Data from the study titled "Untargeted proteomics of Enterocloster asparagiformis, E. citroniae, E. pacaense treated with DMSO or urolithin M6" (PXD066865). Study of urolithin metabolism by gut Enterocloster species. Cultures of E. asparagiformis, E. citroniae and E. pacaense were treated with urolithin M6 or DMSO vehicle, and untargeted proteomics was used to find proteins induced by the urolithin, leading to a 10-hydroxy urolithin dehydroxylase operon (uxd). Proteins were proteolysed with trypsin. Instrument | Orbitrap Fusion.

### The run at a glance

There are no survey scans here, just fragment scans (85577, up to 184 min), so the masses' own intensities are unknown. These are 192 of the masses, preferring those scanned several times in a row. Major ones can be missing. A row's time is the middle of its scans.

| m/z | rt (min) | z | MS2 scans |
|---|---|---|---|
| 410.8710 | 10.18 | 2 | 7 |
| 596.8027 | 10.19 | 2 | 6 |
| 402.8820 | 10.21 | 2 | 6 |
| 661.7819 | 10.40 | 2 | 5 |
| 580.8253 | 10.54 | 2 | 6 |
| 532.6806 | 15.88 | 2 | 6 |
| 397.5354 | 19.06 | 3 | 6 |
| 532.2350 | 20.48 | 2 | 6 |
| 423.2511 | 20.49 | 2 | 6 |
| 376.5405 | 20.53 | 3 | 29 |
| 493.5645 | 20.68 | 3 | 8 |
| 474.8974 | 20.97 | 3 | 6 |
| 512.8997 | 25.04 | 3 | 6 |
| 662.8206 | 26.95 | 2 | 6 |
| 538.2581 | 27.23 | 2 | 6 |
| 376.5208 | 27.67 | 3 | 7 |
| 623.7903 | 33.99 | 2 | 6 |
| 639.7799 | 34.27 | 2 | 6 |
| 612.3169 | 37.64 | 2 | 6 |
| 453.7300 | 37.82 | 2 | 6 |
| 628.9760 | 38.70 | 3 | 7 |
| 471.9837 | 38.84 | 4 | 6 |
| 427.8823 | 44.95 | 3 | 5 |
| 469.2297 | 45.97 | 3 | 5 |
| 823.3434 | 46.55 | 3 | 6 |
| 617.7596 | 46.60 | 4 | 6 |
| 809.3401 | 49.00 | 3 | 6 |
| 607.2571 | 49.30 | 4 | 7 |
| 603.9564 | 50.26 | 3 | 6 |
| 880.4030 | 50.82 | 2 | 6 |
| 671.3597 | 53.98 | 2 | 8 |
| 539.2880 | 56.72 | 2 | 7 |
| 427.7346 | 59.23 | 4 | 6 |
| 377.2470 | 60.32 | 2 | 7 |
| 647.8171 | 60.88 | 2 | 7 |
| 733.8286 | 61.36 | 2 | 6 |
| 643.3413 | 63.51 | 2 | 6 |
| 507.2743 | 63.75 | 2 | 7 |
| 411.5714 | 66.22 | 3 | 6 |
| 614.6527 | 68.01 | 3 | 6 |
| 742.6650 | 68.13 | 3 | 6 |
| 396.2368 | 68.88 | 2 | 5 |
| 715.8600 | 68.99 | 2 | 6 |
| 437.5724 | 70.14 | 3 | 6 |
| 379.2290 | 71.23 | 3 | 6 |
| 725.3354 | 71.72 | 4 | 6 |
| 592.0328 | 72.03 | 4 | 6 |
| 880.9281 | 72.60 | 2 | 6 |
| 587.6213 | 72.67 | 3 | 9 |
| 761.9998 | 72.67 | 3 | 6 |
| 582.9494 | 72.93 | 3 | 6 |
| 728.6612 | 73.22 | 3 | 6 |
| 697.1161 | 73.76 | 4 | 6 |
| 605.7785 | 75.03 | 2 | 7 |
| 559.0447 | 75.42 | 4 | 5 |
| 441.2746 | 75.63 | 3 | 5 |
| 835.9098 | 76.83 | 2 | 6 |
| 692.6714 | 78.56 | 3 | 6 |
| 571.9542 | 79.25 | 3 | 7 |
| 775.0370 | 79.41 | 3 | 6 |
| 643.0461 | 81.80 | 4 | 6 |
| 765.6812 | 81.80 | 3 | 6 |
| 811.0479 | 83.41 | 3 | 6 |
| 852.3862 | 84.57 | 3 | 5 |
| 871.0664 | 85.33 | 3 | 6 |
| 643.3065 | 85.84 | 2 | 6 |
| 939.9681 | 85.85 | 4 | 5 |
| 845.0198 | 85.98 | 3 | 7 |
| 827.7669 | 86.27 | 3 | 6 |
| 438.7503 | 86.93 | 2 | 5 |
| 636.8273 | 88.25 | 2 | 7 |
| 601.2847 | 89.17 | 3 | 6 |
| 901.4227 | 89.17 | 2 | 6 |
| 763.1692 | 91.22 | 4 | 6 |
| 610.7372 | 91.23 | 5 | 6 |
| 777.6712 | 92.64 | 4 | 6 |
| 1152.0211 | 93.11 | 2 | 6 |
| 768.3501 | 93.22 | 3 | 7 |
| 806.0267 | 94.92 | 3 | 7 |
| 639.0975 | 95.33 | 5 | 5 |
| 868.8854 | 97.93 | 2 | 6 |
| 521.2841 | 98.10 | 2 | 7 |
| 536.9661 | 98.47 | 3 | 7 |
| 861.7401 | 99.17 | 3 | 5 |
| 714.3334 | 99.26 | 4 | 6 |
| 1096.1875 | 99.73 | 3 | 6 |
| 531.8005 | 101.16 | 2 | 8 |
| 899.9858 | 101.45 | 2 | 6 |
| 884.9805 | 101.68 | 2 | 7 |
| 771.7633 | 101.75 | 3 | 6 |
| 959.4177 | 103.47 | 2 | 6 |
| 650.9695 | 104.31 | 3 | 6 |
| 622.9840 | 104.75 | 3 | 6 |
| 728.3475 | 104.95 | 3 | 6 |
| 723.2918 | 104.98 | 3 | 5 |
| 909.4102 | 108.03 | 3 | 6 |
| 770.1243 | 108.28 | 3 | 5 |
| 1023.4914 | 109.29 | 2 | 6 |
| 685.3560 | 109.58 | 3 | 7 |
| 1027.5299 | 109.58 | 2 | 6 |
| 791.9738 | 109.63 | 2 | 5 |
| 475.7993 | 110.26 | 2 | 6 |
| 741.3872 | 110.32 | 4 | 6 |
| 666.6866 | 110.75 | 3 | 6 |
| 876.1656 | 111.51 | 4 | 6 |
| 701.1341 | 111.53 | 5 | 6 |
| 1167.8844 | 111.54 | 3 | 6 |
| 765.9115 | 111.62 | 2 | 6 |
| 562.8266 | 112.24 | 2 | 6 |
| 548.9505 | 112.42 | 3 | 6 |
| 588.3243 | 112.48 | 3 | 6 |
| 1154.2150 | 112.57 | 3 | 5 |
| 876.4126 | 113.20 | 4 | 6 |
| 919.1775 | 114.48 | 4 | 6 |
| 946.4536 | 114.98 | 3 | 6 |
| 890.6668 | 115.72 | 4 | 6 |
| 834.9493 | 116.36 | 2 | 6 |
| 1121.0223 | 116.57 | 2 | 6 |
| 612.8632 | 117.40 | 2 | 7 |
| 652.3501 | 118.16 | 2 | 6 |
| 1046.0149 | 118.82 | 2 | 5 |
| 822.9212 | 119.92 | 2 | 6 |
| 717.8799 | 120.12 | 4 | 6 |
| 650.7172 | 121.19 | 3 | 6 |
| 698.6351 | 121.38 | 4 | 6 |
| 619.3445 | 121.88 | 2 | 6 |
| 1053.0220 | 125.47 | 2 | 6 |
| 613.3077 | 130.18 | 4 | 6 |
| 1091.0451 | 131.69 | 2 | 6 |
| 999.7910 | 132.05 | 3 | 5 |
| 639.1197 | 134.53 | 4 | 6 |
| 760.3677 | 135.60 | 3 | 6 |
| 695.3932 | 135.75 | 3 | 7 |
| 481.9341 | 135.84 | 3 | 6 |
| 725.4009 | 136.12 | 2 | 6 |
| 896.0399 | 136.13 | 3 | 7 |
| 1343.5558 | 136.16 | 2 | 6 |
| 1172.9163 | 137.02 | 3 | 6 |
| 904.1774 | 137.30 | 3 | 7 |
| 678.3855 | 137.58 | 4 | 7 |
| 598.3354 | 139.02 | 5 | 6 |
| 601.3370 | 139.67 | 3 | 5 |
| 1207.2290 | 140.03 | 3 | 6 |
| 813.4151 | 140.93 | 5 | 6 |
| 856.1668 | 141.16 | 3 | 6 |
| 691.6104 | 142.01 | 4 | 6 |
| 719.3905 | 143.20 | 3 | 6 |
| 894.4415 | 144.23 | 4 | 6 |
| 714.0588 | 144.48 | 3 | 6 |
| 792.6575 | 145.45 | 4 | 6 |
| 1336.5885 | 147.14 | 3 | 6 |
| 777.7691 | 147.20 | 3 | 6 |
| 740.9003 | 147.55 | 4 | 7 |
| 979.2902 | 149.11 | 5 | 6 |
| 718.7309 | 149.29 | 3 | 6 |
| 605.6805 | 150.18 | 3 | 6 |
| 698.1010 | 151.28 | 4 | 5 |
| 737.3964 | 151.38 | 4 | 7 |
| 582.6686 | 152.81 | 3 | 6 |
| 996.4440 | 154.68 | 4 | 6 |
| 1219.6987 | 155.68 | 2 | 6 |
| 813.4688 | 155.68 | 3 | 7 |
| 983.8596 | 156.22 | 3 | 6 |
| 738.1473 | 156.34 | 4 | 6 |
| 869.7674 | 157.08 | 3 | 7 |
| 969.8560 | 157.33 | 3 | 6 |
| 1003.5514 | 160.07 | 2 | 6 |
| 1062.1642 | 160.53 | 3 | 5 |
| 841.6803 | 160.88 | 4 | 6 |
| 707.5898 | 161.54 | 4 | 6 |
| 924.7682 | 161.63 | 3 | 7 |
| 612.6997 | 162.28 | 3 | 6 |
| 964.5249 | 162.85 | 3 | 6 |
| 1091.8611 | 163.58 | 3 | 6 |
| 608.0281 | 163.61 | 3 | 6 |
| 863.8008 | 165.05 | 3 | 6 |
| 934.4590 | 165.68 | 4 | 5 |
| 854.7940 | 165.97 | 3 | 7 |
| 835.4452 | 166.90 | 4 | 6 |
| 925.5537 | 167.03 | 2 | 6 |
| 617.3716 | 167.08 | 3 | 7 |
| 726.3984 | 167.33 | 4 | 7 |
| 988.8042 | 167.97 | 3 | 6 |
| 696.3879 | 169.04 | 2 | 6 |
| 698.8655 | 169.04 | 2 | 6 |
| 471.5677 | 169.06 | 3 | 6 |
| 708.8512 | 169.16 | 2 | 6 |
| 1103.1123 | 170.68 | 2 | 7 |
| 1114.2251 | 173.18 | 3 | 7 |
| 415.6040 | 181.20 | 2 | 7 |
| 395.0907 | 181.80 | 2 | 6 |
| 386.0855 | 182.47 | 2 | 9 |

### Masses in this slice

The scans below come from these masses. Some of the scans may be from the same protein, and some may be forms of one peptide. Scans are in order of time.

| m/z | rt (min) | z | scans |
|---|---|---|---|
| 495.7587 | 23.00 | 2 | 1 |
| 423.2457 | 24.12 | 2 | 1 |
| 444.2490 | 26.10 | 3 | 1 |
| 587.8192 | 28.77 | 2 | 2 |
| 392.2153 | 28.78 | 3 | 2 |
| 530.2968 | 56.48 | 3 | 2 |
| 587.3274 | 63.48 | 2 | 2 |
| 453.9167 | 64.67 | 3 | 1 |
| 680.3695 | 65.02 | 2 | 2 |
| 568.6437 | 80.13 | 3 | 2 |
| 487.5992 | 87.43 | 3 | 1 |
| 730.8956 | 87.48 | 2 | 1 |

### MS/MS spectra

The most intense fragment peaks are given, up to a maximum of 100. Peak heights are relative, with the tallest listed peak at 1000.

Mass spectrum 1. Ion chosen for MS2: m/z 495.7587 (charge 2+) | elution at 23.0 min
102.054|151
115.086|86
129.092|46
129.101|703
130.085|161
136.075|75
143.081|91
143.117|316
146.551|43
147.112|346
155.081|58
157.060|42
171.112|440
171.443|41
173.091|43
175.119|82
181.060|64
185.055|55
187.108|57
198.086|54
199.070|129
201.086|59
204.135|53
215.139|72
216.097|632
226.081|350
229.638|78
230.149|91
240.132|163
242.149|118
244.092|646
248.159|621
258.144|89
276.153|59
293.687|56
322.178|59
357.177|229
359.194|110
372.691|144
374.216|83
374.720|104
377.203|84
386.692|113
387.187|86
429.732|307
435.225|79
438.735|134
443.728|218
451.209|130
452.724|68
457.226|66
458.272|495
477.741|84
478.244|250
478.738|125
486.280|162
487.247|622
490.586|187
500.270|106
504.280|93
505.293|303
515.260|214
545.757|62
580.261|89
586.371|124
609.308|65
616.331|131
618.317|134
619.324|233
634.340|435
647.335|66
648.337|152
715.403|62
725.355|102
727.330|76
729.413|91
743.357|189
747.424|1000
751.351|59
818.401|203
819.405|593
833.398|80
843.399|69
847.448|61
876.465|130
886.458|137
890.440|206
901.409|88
Matched peaks: 147.11 y1, 248.16 y2, 377.20 y3, 505.29 y4, 634.34 y5, 747.42 y6, 374.22 y6++, 876.47 y7, 438.74 y7++, 244.09 b2, 357.18 b3, 743.36 b6, 129.10 y1-H2O, 130.09 y1-NH3, 230.15 y2-H2O, 359.19 y3-H2O, 616.33 y5-H2O, 729.41 y6-H2O, 429.73 y7-H2O++, 226.08 b2-H2O, 216.10 a2, 487.25 precursor-NH3++, 240.13 internal-EK-H2O, 258.14 internal-EK, 387.19 internal-EKE, 500.27 internal-ELEK, 102.05 imm. E
Match: NELEKETK
Conf.: 0.99
Protein: Ribonuclease Y (rny, A0A3E2VJV6, Enterocloster citroniae)
Looks chimeric with: VAAENGATAGK (2+), giving 171.11 b2, 204.14 y2, 242.15 b3, 504.28 y6, 618.32 y7, 818.40 y9

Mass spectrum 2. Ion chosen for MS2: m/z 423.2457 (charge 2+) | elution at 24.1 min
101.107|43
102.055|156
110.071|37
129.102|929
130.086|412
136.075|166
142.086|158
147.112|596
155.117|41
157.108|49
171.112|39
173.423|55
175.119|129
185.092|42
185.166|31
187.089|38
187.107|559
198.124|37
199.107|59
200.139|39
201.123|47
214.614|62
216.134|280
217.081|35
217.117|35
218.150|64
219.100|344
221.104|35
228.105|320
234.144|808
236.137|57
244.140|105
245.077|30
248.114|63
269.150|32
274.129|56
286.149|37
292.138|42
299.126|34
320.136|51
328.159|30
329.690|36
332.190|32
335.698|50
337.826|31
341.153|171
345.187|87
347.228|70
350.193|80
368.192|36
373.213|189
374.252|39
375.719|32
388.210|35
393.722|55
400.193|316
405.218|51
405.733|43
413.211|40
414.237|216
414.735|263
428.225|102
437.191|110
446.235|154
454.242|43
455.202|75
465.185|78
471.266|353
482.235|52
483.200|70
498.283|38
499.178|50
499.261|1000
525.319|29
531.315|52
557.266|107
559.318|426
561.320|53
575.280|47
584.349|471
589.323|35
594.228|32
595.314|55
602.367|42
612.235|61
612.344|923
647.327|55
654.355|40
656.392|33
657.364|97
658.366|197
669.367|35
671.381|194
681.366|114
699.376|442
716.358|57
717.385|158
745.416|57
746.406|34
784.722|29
Matched peaks: 147.11 y1, 234.14 y2, 347.23 y3, 286.15 b2, 400.19 b3, 499.26 b4, 612.34 b5, 699.38 b6, 350.19 b6++, 129.10 y1-H2O, 130.09 y1-NH3, 216.13 y2-H2O, 217.12 y2-NH3, 482.24 b4-NH3, 595.31 b5-NH3, 681.37 b6-H2O, 471.27 a4, 584.35 a5, 671.38 a6, 414.24 precursor-H2O++, 414.74 precursor-NH3++, 201.12 internal-LS, 101.11 imm. K, 102.06 imm. E
Match: RENVLSK
Conf.: 0.70
Protein: Ribonuclease Y (rny, A0A3E2VJV6, Enterocloster citroniae), if the peptide is right

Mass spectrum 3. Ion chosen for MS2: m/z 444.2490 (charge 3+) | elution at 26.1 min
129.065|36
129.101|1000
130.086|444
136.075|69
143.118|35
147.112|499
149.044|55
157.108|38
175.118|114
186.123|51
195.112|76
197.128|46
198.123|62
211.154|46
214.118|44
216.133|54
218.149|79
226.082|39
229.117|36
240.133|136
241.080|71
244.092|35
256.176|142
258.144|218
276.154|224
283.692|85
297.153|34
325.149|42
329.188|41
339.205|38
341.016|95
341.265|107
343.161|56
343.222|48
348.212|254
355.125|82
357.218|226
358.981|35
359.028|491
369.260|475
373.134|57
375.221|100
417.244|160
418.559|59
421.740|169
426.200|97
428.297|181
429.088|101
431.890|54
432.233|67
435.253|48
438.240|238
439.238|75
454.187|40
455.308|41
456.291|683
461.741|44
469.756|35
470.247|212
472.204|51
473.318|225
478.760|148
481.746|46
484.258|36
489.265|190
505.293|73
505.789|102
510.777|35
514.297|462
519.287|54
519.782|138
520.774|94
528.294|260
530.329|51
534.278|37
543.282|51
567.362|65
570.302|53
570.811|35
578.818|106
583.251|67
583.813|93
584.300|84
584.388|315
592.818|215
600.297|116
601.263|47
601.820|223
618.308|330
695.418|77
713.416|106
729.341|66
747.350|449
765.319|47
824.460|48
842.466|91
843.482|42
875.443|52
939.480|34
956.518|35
Matched peaks: 147.11 y1, 276.15 y2, 375.22 y3, 489.27 y4, 618.31 y5, 747.35 y6, 875.44 y7, 481.75 y8++, 256.18 b2, 369.26 b3, 456.29 b4, 584.39 b5, 357.22 b6++, 842.47 b7, 421.74 b7++, 956.52 b8, 478.76 b8++, 528.29 b9++, 592.82 b10++, 129.10 y1-H2O, 130.09 y1-NH3, 258.14 y2-H2O, 600.30 y5-H2O, 729.34 y6-H2O, 578.82 y10-H2O++, 567.36 b5-NH3, 283.69 b5-H2O++, 695.42 b6-H2O, 348.21 b6-H2O++, 824.46 b7-H2O, 939.48 b8-NH3, 469.76 b8-H2O++, 470.25 b8-NH3++, 519.29 b9-H2O++, 519.78 b9-NH3++, 583.81 b10-H2O++, 584.30 b10-NH3++, 341.27 a3, 428.30 a4, 438.24 precursor-H2O+++, 186.12 internal-NV-CO, 198.12 internal-SK-H2O, 214.12 internal-NV, 216.13 internal-SK, 226.08 internal-EN-H2O, 229.12 internal-VE, 244.09 internal-EN, 325.15 internal-ENV-H2O, 343.16 internal-ENV, 355.13 internal-EEN-H2O, 373.13 internal-EEN, 472.20 internal-EENV
Match: RVLSKEENVEK
Conf.: 0.99
Protein: Ribonuclease Y (rny, A0A3E2VJV6, Enterocloster citroniae)

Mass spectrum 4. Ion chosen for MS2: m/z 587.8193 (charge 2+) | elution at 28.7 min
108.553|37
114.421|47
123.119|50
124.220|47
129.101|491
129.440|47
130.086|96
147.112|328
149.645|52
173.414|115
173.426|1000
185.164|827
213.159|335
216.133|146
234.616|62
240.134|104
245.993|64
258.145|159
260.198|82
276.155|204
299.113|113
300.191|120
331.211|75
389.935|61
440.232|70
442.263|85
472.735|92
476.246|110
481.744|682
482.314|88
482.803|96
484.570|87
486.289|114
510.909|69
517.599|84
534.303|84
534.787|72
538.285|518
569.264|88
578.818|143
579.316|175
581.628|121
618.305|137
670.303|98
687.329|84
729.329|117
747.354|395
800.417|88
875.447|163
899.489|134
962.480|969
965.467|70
Relative to scan 3, this peptide measures about 156.10 Da lighter. Shared peaks include that scan's y1, y2, y5, y6, y7 and y8++. Moved by the same mass: that scan's b3 to 213.16 (b2 here), b4 to 300.19 (b3 here), b8 to 800.42 (b7 here).
Matched peaks: 147.11 y1, 276.16 y2, 618.31 y5, 747.35 y6, 875.45 y7, 962.48 y8, 481.74 y8++, 538.29 y9++, 213.16 b2, 300.19 b3, 800.42 b7, 899.49 b8, 129.10 y1-H2O, 130.09 y1-NH3, 258.15 y2-H2O, 472.74 y8-H2O++, 185.16 a2, 578.82 precursor-H2O++, 216.13 internal-SK, 579.32 precursor-H2O++ 13C
Match: VLSKEENVEK
Conf.: 0.99
Protein: Ribonuclease Y (rny, A0A3E2VJV6, Enterocloster citroniae)

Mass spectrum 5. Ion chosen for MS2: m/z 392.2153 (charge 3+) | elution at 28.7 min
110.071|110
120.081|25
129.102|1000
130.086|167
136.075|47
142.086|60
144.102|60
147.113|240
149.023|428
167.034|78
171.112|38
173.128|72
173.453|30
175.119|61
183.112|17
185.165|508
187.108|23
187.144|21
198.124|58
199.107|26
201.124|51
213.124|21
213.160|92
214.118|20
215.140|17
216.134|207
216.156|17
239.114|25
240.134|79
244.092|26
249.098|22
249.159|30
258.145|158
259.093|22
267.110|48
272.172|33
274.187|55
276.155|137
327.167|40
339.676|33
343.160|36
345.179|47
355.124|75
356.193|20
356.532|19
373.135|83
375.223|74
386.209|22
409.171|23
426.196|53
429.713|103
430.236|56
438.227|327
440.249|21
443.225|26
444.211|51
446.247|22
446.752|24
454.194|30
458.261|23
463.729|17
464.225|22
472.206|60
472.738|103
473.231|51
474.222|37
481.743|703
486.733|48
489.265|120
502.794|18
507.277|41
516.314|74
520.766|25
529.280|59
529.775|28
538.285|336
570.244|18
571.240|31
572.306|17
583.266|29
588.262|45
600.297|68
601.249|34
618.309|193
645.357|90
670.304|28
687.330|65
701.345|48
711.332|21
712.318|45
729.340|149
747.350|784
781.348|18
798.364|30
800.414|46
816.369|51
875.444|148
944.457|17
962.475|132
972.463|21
Same neutral mass as scan 4, at another charge and at about the same time. The peaks in common include scan 4's y1, y2, y5, y6, y7, y8, y8++ and y9++.
Matched peaks: 147.11 y1, 276.16 y2, 375.22 y3, 489.27 y4, 618.31 y5, 747.35 y6, 875.44 y7, 438.23 y7++, 962.48 y8, 481.74 y8++, 538.29 y9++, 213.16 b2, 800.41 b7, 129.10 y1-H2O, 130.09 y1-NH3, 258.15 y2-H2O, 600.30 y5-H2O, 729.34 y6-H2O, 429.71 y7-NH3++, 472.74 y8-H2O++, 473.23 y8-NH3++, 529.28 y9-H2O++, 529.78 y9-NH3++, 185.17 a2, 386.21 precursor-H2O+++, 173.13 internal-LS-CO, 183.11 internal-LS-H2O, 198.12 internal-SK-H2O, 201.12 internal-LS, 214.12 internal-NV, 216.13 internal-SK, 244.09 internal-EN, 259.09 internal-EE, 327.17 internal-SKE-H2O, 343.16 internal-ENV, 345.18 internal-SKE, 355.12 internal-EEN-H2O, 373.14 internal-EEN, 458.26 internal-LSKE, 472.21 internal-EENV, 474.22 internal-SKEE
Match: VLSKEENVEK
Conf.: 0.99
Protein: Ribonuclease Y (rny, A0A3E2VJV6, Enterocloster citroniae)

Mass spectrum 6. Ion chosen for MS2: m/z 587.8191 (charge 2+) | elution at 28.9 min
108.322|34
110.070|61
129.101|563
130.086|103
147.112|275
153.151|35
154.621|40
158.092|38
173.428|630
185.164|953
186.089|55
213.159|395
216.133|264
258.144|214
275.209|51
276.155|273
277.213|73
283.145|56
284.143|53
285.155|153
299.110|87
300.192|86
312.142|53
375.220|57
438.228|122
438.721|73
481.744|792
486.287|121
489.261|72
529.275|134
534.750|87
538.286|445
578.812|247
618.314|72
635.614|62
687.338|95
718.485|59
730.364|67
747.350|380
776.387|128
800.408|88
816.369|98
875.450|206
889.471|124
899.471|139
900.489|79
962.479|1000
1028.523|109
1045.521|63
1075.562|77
Same precursor as scan 4 and at about the same time. Shared peaks include that scan's y1, y2, y5, y6, y7, y8, y8++ and y9++.
Matched peaks: 147.11 y1, 276.16 y2, 375.22 y3, 489.26 y4, 618.31 y5, 747.35 y6, 875.45 y7, 438.23 y7++, 962.48 y8, 481.74 y8++, 1075.56 y9, 538.29 y9++, 213.16 b2, 300.19 b3, 800.41 b7, 899.47 b8, 1028.52 b9, 129.10 y1-H2O, 130.09 y1-NH3, 258.14 y2-H2O, 529.28 y9-H2O++, 185.16 a2, 578.81 precursor-H2O++, 216.13 internal-SK
Match: VLSKEENVEK
Conf.: 0.99
Protein: Ribonuclease Y (rny, A0A3E2VJV6, Enterocloster citroniae)

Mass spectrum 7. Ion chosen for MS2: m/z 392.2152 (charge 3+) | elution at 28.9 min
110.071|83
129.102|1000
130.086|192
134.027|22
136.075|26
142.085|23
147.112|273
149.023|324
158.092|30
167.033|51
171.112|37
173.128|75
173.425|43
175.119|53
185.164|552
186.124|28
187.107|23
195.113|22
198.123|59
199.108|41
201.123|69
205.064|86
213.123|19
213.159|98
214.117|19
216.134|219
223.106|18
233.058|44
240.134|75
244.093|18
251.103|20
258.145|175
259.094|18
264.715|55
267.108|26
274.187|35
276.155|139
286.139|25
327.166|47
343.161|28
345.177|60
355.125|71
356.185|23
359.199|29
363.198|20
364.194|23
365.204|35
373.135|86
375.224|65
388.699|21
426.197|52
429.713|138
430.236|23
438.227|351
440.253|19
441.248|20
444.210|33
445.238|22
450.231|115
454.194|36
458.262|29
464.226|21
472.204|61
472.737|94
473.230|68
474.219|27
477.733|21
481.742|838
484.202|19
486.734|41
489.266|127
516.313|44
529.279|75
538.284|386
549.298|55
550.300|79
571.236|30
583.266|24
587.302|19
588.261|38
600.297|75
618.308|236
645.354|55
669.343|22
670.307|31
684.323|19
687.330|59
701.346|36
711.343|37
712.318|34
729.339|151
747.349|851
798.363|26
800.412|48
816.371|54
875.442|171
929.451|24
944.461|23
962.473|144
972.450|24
The same neutral mass as scan 6, at another charge and at about the same time. Recurring here: scan 6's y4, y5, y6, y7, y7++, y8, y8++ and y9++.
Matched peaks: 147.11 y1, 276.16 y2, 375.22 y3, 489.27 y4, 618.31 y5, 747.35 y6, 875.44 y7, 438.23 y7++, 962.47 y8, 481.74 y8++, 538.28 y9++, 213.16 b2, 800.41 b7, 129.10 y1-H2O, 130.09 y1-NH3, 258.15 y2-H2O, 600.30 y5-H2O, 729.34 y6-H2O, 429.71 y7-NH3++, 944.46 y8-H2O, 472.74 y8-H2O++, 473.23 y8-NH3++, 529.28 y9-H2O++, 669.34 b6-NH3, 185.16 a2, 173.13 internal-LS-CO, 186.12 internal-NV-CO, 198.12 internal-SK-H2O, 201.12 internal-LS, 214.12 internal-NV, 216.13 internal-SK, 244.09 internal-EN, 259.09 internal-EE, 327.17 internal-SKE-H2O, 343.16 internal-ENV, 345.18 internal-SKE, 355.13 internal-EEN-H2O, 373.14 internal-EEN, 458.26 internal-LSKE, 472.20 internal-EENV, 474.22 internal-SKEE
Match: VLSKEENVEK
Conf.: 0.99
Protein: Ribonuclease Y (rny, A0A3E2VJV6, Enterocloster citroniae)

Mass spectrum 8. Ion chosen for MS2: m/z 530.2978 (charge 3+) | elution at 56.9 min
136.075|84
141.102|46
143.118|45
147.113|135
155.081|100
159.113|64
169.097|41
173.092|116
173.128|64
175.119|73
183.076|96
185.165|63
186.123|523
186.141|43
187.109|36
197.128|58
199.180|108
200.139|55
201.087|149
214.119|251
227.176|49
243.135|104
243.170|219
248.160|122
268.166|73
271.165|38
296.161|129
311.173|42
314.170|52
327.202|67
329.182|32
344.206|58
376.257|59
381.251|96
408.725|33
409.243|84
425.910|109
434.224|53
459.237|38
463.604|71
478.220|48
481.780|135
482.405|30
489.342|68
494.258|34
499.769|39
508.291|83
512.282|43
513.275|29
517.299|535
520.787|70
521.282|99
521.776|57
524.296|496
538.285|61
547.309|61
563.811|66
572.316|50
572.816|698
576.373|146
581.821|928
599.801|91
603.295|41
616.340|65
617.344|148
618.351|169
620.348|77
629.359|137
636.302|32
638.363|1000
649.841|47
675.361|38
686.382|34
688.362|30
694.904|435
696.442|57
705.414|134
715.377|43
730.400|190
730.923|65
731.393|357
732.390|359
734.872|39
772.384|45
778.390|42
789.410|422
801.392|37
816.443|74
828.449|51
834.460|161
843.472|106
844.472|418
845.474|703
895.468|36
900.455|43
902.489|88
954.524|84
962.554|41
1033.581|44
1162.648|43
Matched peaks: 147.11 y1, 248.16 y2, 376.26 y3, 489.34 y4, 576.37 y5, 705.41 y6, 834.46 y7, 962.55 y8, 481.78 y8++, 1033.58 y9, 517.30 y9++, 1162.65 y10, 581.82 y10++, 638.36 y11++, 425.91 y11+++, 694.90 y12++, 463.60 y12+++, 201.09 b2, 314.17 b3, 344.21 y6-H2O++, 816.44 y7-H2O, 408.73 y7-H2O++, 508.29 y9-H2O++, 572.82 y10-H2O++, 629.36 y11-H2O++, 686.38 y12-NH3++, 183.08 b2-H2O, 296.16 b3-H2O, 409.24 b4-H2O, 538.29 b5-H2O, 434.22 b8-NH3++, 173.09 a2, 524.30 precursor-H2O+++, 199.18 internal-LL-CO, 200.14 internal-AK, 227.18 internal-LL, 243.14 internal-LE, 311.17 internal-EAK-H2O, 329.18 internal-EAK
Match: EALLEAKEESLKTK
Conf.: 0.99
Protein: Ribonuclease Y (rny, A0A3E2VJV6, Enterocloster citroniae)

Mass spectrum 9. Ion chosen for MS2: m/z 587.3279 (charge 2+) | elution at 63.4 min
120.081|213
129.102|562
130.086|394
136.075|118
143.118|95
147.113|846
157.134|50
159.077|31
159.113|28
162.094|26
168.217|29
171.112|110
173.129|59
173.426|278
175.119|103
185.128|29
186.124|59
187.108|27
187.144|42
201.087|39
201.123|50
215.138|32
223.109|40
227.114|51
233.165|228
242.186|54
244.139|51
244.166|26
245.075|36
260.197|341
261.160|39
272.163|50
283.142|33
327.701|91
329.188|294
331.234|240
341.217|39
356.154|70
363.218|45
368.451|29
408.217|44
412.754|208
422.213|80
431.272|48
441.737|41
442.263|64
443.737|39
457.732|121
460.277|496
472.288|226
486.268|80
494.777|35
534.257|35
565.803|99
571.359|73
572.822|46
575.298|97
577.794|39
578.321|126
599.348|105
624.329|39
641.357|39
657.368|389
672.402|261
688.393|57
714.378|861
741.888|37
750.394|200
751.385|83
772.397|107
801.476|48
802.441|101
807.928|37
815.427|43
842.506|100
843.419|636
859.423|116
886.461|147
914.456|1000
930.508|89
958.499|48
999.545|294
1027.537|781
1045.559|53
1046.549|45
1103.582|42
Matched peaks: 147.11 y1, 260.20 y2, 331.23 y3, 460.28 y4, 575.30 y5, 688.39 y6, 801.48 y7, 930.51 y8, 244.14 b2, 486.27 b4, 599.35 b5, 714.38 b6, 843.42 b7, 422.21 b7++, 914.46 b8, 457.73 b8++, 1027.54 b9, 129.10 y1-H2O, 130.09 y1-NH3, 242.19 y2-H2O, 442.26 y4-H2O, 227.11 b2-NH3, 356.15 b3-NH3, 571.36 a5, 815.43 a7, 886.46 a8, 999.55 a9, 578.32 precursor-H2O++, 157.13 internal-AL-CO, 185.13 internal-AL, 201.09 internal-EA, 245.08 internal-DE
Match: SREIIDEALK
Conf.: 0.99
Protein: Ribonuclease Y (rny, A0A3E2VJV6, Enterocloster citroniae)

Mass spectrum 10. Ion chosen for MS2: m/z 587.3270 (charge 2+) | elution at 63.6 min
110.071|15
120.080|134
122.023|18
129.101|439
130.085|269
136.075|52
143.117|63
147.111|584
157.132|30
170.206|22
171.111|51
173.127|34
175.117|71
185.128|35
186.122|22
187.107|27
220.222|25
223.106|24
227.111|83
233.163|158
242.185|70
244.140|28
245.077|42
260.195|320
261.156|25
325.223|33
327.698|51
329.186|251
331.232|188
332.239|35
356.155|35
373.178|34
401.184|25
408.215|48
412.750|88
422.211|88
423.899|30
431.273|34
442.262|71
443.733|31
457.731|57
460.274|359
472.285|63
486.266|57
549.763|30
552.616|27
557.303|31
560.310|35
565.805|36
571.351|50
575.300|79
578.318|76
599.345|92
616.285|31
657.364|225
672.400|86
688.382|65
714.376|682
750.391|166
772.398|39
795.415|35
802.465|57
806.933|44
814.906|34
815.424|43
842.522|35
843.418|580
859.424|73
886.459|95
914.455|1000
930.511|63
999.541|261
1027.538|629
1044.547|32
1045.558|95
The same precursor as scan 9 and at about the same time. The peaks in common include scan 9's b9, y1, y2, y3, y4, y5, y6 and y8.
Matched peaks: 147.11 y1, 260.20 y2, 331.23 y3, 460.27 y4, 575.30 y5, 688.38 y6, 930.51 y8, 244.14 b2, 373.18 b3, 486.27 b4, 599.35 b5, 714.38 b6, 843.42 b7, 422.21 b7++, 914.46 b8, 457.73 b8++, 1027.54 b9, 129.10 y1-H2O, 130.09 y1-NH3, 242.19 y2-H2O, 442.26 y4-H2O, 227.11 b2-NH3, 356.16 b3-NH3, 571.35 a5, 815.42 a7, 886.46 a8, 999.54 a9, 578.32 precursor-H2O++, 157.13 internal-AL-CO, 185.13 internal-AL, 245.08 internal-DE
Match: SREIIDEALK
Conf.: 0.99
Protein: Ribonuclease Y (rny, A0A3E2VJV6, Enterocloster citroniae)

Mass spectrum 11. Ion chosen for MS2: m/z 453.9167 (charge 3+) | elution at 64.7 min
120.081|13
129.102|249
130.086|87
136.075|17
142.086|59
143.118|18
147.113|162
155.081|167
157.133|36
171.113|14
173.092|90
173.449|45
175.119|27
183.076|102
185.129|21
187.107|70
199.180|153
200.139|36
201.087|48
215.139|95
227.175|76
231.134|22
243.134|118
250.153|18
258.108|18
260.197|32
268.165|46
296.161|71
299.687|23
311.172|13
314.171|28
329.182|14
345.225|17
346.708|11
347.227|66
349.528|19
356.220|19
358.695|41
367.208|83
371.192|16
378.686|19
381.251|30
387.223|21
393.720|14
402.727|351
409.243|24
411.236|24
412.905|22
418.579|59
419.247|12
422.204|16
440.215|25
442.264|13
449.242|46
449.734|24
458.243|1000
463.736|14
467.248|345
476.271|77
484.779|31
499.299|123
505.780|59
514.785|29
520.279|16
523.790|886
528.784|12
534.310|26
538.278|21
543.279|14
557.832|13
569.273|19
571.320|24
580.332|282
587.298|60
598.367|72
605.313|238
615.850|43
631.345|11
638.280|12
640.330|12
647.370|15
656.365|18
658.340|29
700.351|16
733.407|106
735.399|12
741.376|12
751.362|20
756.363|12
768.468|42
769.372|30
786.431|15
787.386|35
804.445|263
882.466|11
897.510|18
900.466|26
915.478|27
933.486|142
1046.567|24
Compared with scan 8, the neutral mass is about 229.14 Da lighter. The peaks in common include that scan's b2, b3 and y1. Moved by the same mass: scan 8's y4 to 260.20 (y2 here), y5 to 347.23 (y3 here), y6 to 476.27 (y4 here), y7 to 605.31 (y5 here), y8 to 733.41 (y6 here).
Matched peaks: 147.11 y1, 260.20 y2, 347.23 y3, 476.27 y4, 605.31 y5, 733.41 y6, 367.21 y6++, 804.45 y7, 402.73 y7++, 933.49 y8, 467.25 y8++, 1046.57 y9, 523.79 y9++, 349.53 y9+++, 580.33 y10++, 387.22 y10+++, 615.85 y11++, 201.09 b2, 314.17 b3, 129.10 y1-H2O, 130.09 y1-NH3, 587.30 y5-H2O, 358.70 y6-NH3++, 786.43 y7-H2O, 393.72 y7-H2O++, 915.48 y8-H2O, 458.24 y8-H2O++, 514.79 y9-H2O++, 571.32 y10-H2O++, 183.08 b2-H2O, 296.16 b3-H2O, 409.24 b4-H2O, 173.09 a2, 157.13 internal-AL-CO, 185.13 internal-AL, 199.18 internal-LL-CO, 200.14 internal-AK, 215.14 internal-LE-CO, 227.18 internal-LL, 243.13 internal-LE, 311.17 internal-EAK-H2O, 329.18 internal-EAK, 356.22 internal-LLE, 442.26 internal-LEAK
Match: EALLEAKEESLK
Conf.: 0.99
Protein: Ribonuclease Y (rny, A0A3E2VJV6, Enterocloster citroniae)

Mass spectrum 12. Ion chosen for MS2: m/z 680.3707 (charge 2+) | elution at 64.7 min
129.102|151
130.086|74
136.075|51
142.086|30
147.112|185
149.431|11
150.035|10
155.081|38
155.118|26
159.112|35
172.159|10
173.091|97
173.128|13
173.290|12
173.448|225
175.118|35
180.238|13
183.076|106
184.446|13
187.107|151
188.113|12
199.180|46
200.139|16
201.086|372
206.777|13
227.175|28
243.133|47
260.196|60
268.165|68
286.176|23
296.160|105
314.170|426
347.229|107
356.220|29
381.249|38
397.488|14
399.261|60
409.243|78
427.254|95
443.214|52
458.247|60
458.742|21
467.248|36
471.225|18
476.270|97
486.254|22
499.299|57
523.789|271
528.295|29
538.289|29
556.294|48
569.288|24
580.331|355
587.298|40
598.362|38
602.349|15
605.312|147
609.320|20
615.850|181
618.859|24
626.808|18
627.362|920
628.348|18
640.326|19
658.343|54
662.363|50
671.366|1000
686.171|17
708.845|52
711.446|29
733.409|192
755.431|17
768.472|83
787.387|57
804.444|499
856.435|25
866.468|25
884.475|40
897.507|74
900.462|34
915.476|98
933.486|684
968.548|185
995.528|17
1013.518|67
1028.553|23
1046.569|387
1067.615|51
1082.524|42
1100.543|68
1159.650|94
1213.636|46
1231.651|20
The same neutral mass as scan 11, in a different charge state and at about the same time. The peaks in common include that scan's y6, y7, y8, y8++, y9, y9++, y10++ and y11++.
Matched peaks: 147.11 y1, 260.20 y2, 347.23 y3, 476.27 y4, 605.31 y5, 733.41 y6, 804.44 y7, 933.49 y8, 467.25 y8++, 1046.57 y9, 523.79 y9++, 1159.65 y10, 580.33 y10++, 615.85 y11++, 201.09 b2, 314.17 b3, 427.25 b4, 556.29 b5, 755.43 b7, 884.48 b8, 1013.52 b9, 1100.54 b10, 1213.64 b11, 129.10 y1-H2O, 130.09 y1-NH3, 587.30 y5-H2O, 915.48 y8-H2O, 458.25 y8-H2O++, 1028.55 y9-H2O, 183.08 b2-H2O, 296.16 b3-H2O, 409.24 b4-H2O, 538.29 b5-H2O, 609.32 b6-H2O, 866.47 b8-H2O, 173.09 a2, 286.18 a3, 399.26 a4, 671.37 precursor-H2O++, 199.18 internal-LL-CO, 200.14 internal-AK, 227.18 internal-LL, 243.13 internal-LE, 356.22 internal-LLE
Match: EALLEAKEESLK
Conf.: 0.99
Protein: Ribonuclease Y (rny, A0A3E2VJV6, Enterocloster citroniae)

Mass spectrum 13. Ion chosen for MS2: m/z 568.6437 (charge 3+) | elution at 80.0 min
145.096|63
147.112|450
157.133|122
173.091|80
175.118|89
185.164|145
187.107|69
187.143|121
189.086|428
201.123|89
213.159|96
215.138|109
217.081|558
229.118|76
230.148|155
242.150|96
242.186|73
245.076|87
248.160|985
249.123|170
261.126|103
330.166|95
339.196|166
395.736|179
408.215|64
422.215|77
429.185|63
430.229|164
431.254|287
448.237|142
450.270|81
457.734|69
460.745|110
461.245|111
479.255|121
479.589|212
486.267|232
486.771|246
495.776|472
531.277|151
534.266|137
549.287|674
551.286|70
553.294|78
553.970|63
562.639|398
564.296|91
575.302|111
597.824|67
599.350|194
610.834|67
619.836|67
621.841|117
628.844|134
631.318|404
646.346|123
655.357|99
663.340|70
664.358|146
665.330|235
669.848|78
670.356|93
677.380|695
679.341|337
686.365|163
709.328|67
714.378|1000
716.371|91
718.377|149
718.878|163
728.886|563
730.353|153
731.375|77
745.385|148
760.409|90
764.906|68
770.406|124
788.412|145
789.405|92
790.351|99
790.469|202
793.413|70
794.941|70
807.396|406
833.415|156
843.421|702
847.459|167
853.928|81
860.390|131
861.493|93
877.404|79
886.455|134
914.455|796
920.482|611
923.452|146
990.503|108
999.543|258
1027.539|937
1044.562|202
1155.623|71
Against scan 9, this peptide measures about 530.27 Da heavier. Recurring here: scan 9's b5, b6, b7, b7++, b8, b8++, b9 and y1. Moved by the same mass: scan 9's y2 to 790.47 (y7 here), y3 to 861.49 (y8 here).
Matched peaks: 147.11 y1, 248.16 y2, 448.24 y4, 549.29 y5, 677.38 y6, 339.20 y6++, 790.47 y7, 395.74 y7++, 861.49 y8, 431.25 y8++, 495.78 y9++, 553.29 y10++, 486.27 b4, 599.35 b5, 714.38 b6, 843.42 b7, 422.22 b7++, 914.46 b8, 457.73 b8++, 1027.54 b9, 1155.62 b10, 628.84 b11++, 664.36 b12++, 728.89 b13++, 230.15 y2-H2O, 430.23 y4-H2O, 531.28 y5-H2O, 486.77 y9-H2O++, 619.84 b11-H2O++, 655.36 b12-H2O++, 770.41 b14-H2O++, 886.46 a8, 999.54 a9, 562.64 precursor-H2O+++, 145.10 internal-TA-CO, 173.09 internal-TA, 201.12 internal-ID-CO, 217.08 internal-DE-CO, 229.12 internal-ID, 242.19 internal-LK, 245.08 internal-DE
Match: SREIIDEALKTAETK
Conf.: 0.99
Protein: Ribonuclease Y (rny, A0A3E2VJV6, Enterocloster citroniae)

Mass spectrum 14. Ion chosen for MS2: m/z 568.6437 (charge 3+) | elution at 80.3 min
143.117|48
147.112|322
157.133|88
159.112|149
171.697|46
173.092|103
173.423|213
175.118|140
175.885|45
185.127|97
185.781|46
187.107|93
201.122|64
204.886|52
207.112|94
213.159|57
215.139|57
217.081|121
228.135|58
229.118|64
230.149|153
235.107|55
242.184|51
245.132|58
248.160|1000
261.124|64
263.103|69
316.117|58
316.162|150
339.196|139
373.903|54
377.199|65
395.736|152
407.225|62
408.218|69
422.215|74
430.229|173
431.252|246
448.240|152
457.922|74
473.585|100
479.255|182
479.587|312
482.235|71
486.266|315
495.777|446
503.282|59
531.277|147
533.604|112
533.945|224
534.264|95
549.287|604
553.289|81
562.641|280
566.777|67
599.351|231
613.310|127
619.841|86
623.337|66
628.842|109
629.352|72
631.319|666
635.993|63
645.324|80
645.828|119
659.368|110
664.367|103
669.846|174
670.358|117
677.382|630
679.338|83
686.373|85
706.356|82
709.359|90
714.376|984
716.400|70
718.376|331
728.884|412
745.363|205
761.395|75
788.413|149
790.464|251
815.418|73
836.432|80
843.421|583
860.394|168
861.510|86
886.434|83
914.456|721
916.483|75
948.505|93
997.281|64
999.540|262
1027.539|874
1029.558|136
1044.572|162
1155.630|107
The same precursor as scan 13 and at about the same time. Shared peaks include that scan's y6, y6++, y7, y7++, y8, y8++, y9++ and y10++.
Matched peaks: 147.11 y1, 248.16 y2, 377.20 y3, 448.24 y4, 549.29 y5, 677.38 y6, 339.20 y6++, 790.46 y7, 395.74 y7++, 861.51 y8, 431.25 y8++, 495.78 y9++, 553.29 y10++, 486.27 b4, 599.35 b5, 714.38 b6, 843.42 b7, 422.22 b7++, 914.46 b8, 1027.54 b9, 1155.63 b10, 628.84 b11++, 664.37 b12++, 728.88 b13++, 230.15 y2-H2O, 430.23 y4-H2O, 531.28 y5-H2O, 659.37 y6-H2O, 619.84 b11-H2O++, 999.54 a9, 562.64 precursor-H2O+++, 157.13 internal-AL-CO, 173.09 internal-TA, 185.13 internal-AL, 201.12 internal-ID-CO, 229.12 internal-ID, 242.18 internal-LK
Match: SREIIDEALKTAETK
Conf.: 0.99
Protein: Ribonuclease Y (rny, A0A3E2VJV6, Enterocloster citroniae)

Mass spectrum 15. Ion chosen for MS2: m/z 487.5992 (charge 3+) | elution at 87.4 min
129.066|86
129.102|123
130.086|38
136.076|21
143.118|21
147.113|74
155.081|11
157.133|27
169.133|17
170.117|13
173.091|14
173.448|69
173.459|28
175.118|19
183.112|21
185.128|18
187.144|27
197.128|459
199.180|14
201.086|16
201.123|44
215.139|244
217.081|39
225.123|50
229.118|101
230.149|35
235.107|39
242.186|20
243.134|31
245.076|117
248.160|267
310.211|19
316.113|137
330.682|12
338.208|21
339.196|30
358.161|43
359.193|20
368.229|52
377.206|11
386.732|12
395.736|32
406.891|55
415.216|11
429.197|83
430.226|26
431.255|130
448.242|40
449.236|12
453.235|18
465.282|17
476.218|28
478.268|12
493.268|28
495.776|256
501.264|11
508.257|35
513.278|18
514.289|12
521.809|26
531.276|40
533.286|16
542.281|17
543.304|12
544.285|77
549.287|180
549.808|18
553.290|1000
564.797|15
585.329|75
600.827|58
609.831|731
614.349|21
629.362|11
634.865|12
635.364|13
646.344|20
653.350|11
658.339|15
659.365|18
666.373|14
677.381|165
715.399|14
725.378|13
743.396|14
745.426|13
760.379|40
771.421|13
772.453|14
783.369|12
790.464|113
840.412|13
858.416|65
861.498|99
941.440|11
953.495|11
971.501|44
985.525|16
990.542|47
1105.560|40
Compared with scan 13, this peptide measures about 243.13 Da lighter. Recurring here: scan 13's y6, y6++, y7, y7++, y8, y8++, y9++ and y10++. Moved by the same mass: that scan's b4 to 243.13 (b2 here).
Matched peaks: 147.11 y1, 248.16 y2, 377.21 y3, 448.24 y4, 549.29 y5, 677.38 y6, 339.20 y6++, 790.46 y7, 395.74 y7++, 861.50 y8, 431.26 y8++, 990.54 y9, 495.78 y9++, 553.29 y10++, 609.83 y11++, 406.89 y11+++, 666.37 y12++, 243.13 b2, 129.10 y1-H2O, 130.09 y1-NH3, 230.15 y2-H2O, 359.19 y3-H2O, 430.23 y4-H2O, 531.28 y5-H2O, 659.37 y6-H2O, 330.68 y6-NH3++, 772.45 y7-H2O, 386.73 y7-H2O++, 544.29 y10-H2O++, 600.83 y11-H2O++, 225.12 b2-H2O, 338.21 b3-H2O, 453.24 b4-H2O, 215.14 a2, 155.08 internal-TA-H2O, 157.13 internal-AL-CO, 173.09 internal-TA, 185.13 internal-AL, 201.09 internal-EA, 201.12 internal-ID-CO, 217.08 internal-DE-CO, 229.12 internal-ID, 242.19 internal-LK, 245.08 internal-DE, 316.11 internal-DEA, 358.16 internal-IDE, 429.20 internal-IDEA
Match: EIIDEALKTAETK
Conf.: 0.99
Protein: Ribonuclease Y (rny, A0A3E2VJV6, Enterocloster citroniae)

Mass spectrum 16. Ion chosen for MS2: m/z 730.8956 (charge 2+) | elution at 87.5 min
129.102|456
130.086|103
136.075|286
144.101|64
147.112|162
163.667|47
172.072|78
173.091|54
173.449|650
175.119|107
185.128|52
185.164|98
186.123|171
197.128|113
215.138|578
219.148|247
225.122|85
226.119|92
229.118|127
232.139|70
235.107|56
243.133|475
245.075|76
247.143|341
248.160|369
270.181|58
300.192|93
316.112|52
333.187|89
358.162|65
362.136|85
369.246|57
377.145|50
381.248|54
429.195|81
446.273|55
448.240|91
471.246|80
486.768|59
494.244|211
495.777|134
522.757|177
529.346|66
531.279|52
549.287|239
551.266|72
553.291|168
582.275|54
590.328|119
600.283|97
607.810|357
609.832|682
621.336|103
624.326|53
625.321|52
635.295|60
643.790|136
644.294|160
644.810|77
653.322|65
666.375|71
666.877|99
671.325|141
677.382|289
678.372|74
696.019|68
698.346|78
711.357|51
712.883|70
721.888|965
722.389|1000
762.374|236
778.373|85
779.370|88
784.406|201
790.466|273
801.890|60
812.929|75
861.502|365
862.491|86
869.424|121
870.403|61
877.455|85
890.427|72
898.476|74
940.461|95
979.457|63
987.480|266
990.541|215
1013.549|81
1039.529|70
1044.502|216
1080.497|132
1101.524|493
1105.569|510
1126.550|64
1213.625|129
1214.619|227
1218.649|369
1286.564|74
Same neutral mass as scan 15, at another charge and at about the same time. The peaks in common include that scan's y6, y7, y8, y9, y9++, y10++, y11++ and y12++.
Matched peaks: 147.11 y1, 248.16 y2, 448.24 y4, 549.29 y5, 677.38 y6, 790.47 y7, 861.50 y8, 990.54 y9, 495.78 y9++, 1105.57 y10, 553.29 y10++, 1218.65 y11, 609.83 y11++, 666.38 y12++, 243.13 b2, 471.25 b4, 600.28 b5, 671.33 b6, 784.41 b7, 1013.55 b9, 1213.63 b11, 129.10 y1-H2O, 130.09 y1-NH3, 531.28 y5-H2O, 486.77 y9-H2O++, 225.12 b2-H2O, 582.28 b5-H2O, 215.14 a2, 721.89 precursor-H2O++, 722.39 precursor-NH3++, 173.09 internal-TA, 185.13 internal-AL, 229.12 internal-ID, 245.08 internal-DE, 316.11 internal-DEA, 358.16 internal-IDE, 429.20 internal-IDEA, 666.88 y12++ 13C
Match: EIIDEALKTAETK
Conf.: 0.99
Protein: Ribonuclease Y (rny, A0A3E2VJV6, Enterocloster citroniae)
Looks chimeric with: FVIGGPQGDSGLTGR (2+), giving 175.12 y1, 232.14 y2, 247.14 b2, 333.19 y3, 446.27 y4, 590.33 y6, 762.37 y8, 890.43 y9, 987.48 y10, 1044.50 y11, 1101.52 y12

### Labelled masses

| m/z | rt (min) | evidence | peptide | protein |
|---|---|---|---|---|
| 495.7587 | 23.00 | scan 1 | NELEKETK | rny |
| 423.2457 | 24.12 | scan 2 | RENVLSK (uncertain) | rny, if the peptide is right |
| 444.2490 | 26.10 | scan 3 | RVLSKEENVEK | rny |
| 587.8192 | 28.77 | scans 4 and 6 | VLSKEENVEK | rny |
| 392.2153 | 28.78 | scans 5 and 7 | VLSKEENVEK | rny |
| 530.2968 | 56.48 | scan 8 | EALLEAKEESLKTK | rny |
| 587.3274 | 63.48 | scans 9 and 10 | SREIIDEALK | rny |
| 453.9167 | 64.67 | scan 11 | EALLEAKEESLK | rny |
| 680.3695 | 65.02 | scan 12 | EALLEAKEESLK | rny |
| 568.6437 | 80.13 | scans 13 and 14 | SREIIDEALKTAETK | rny |
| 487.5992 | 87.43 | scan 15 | EIIDEALKTAETK | rny |
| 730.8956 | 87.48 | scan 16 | EIIDEALKTAETK | rny |

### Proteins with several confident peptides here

- Scans 1, 3, 4, 5, 6, 7, 8, 9, 10, 11, 12, 13, 14, 15 and 16: 8 peptides of Ribonuclease Y (rny, A0A3E2VJV6, Enterocloster citroniae). These scans cover residues 43-57, 60-81 and 93-103 of its 516 residues. Scan 2 may belong here too.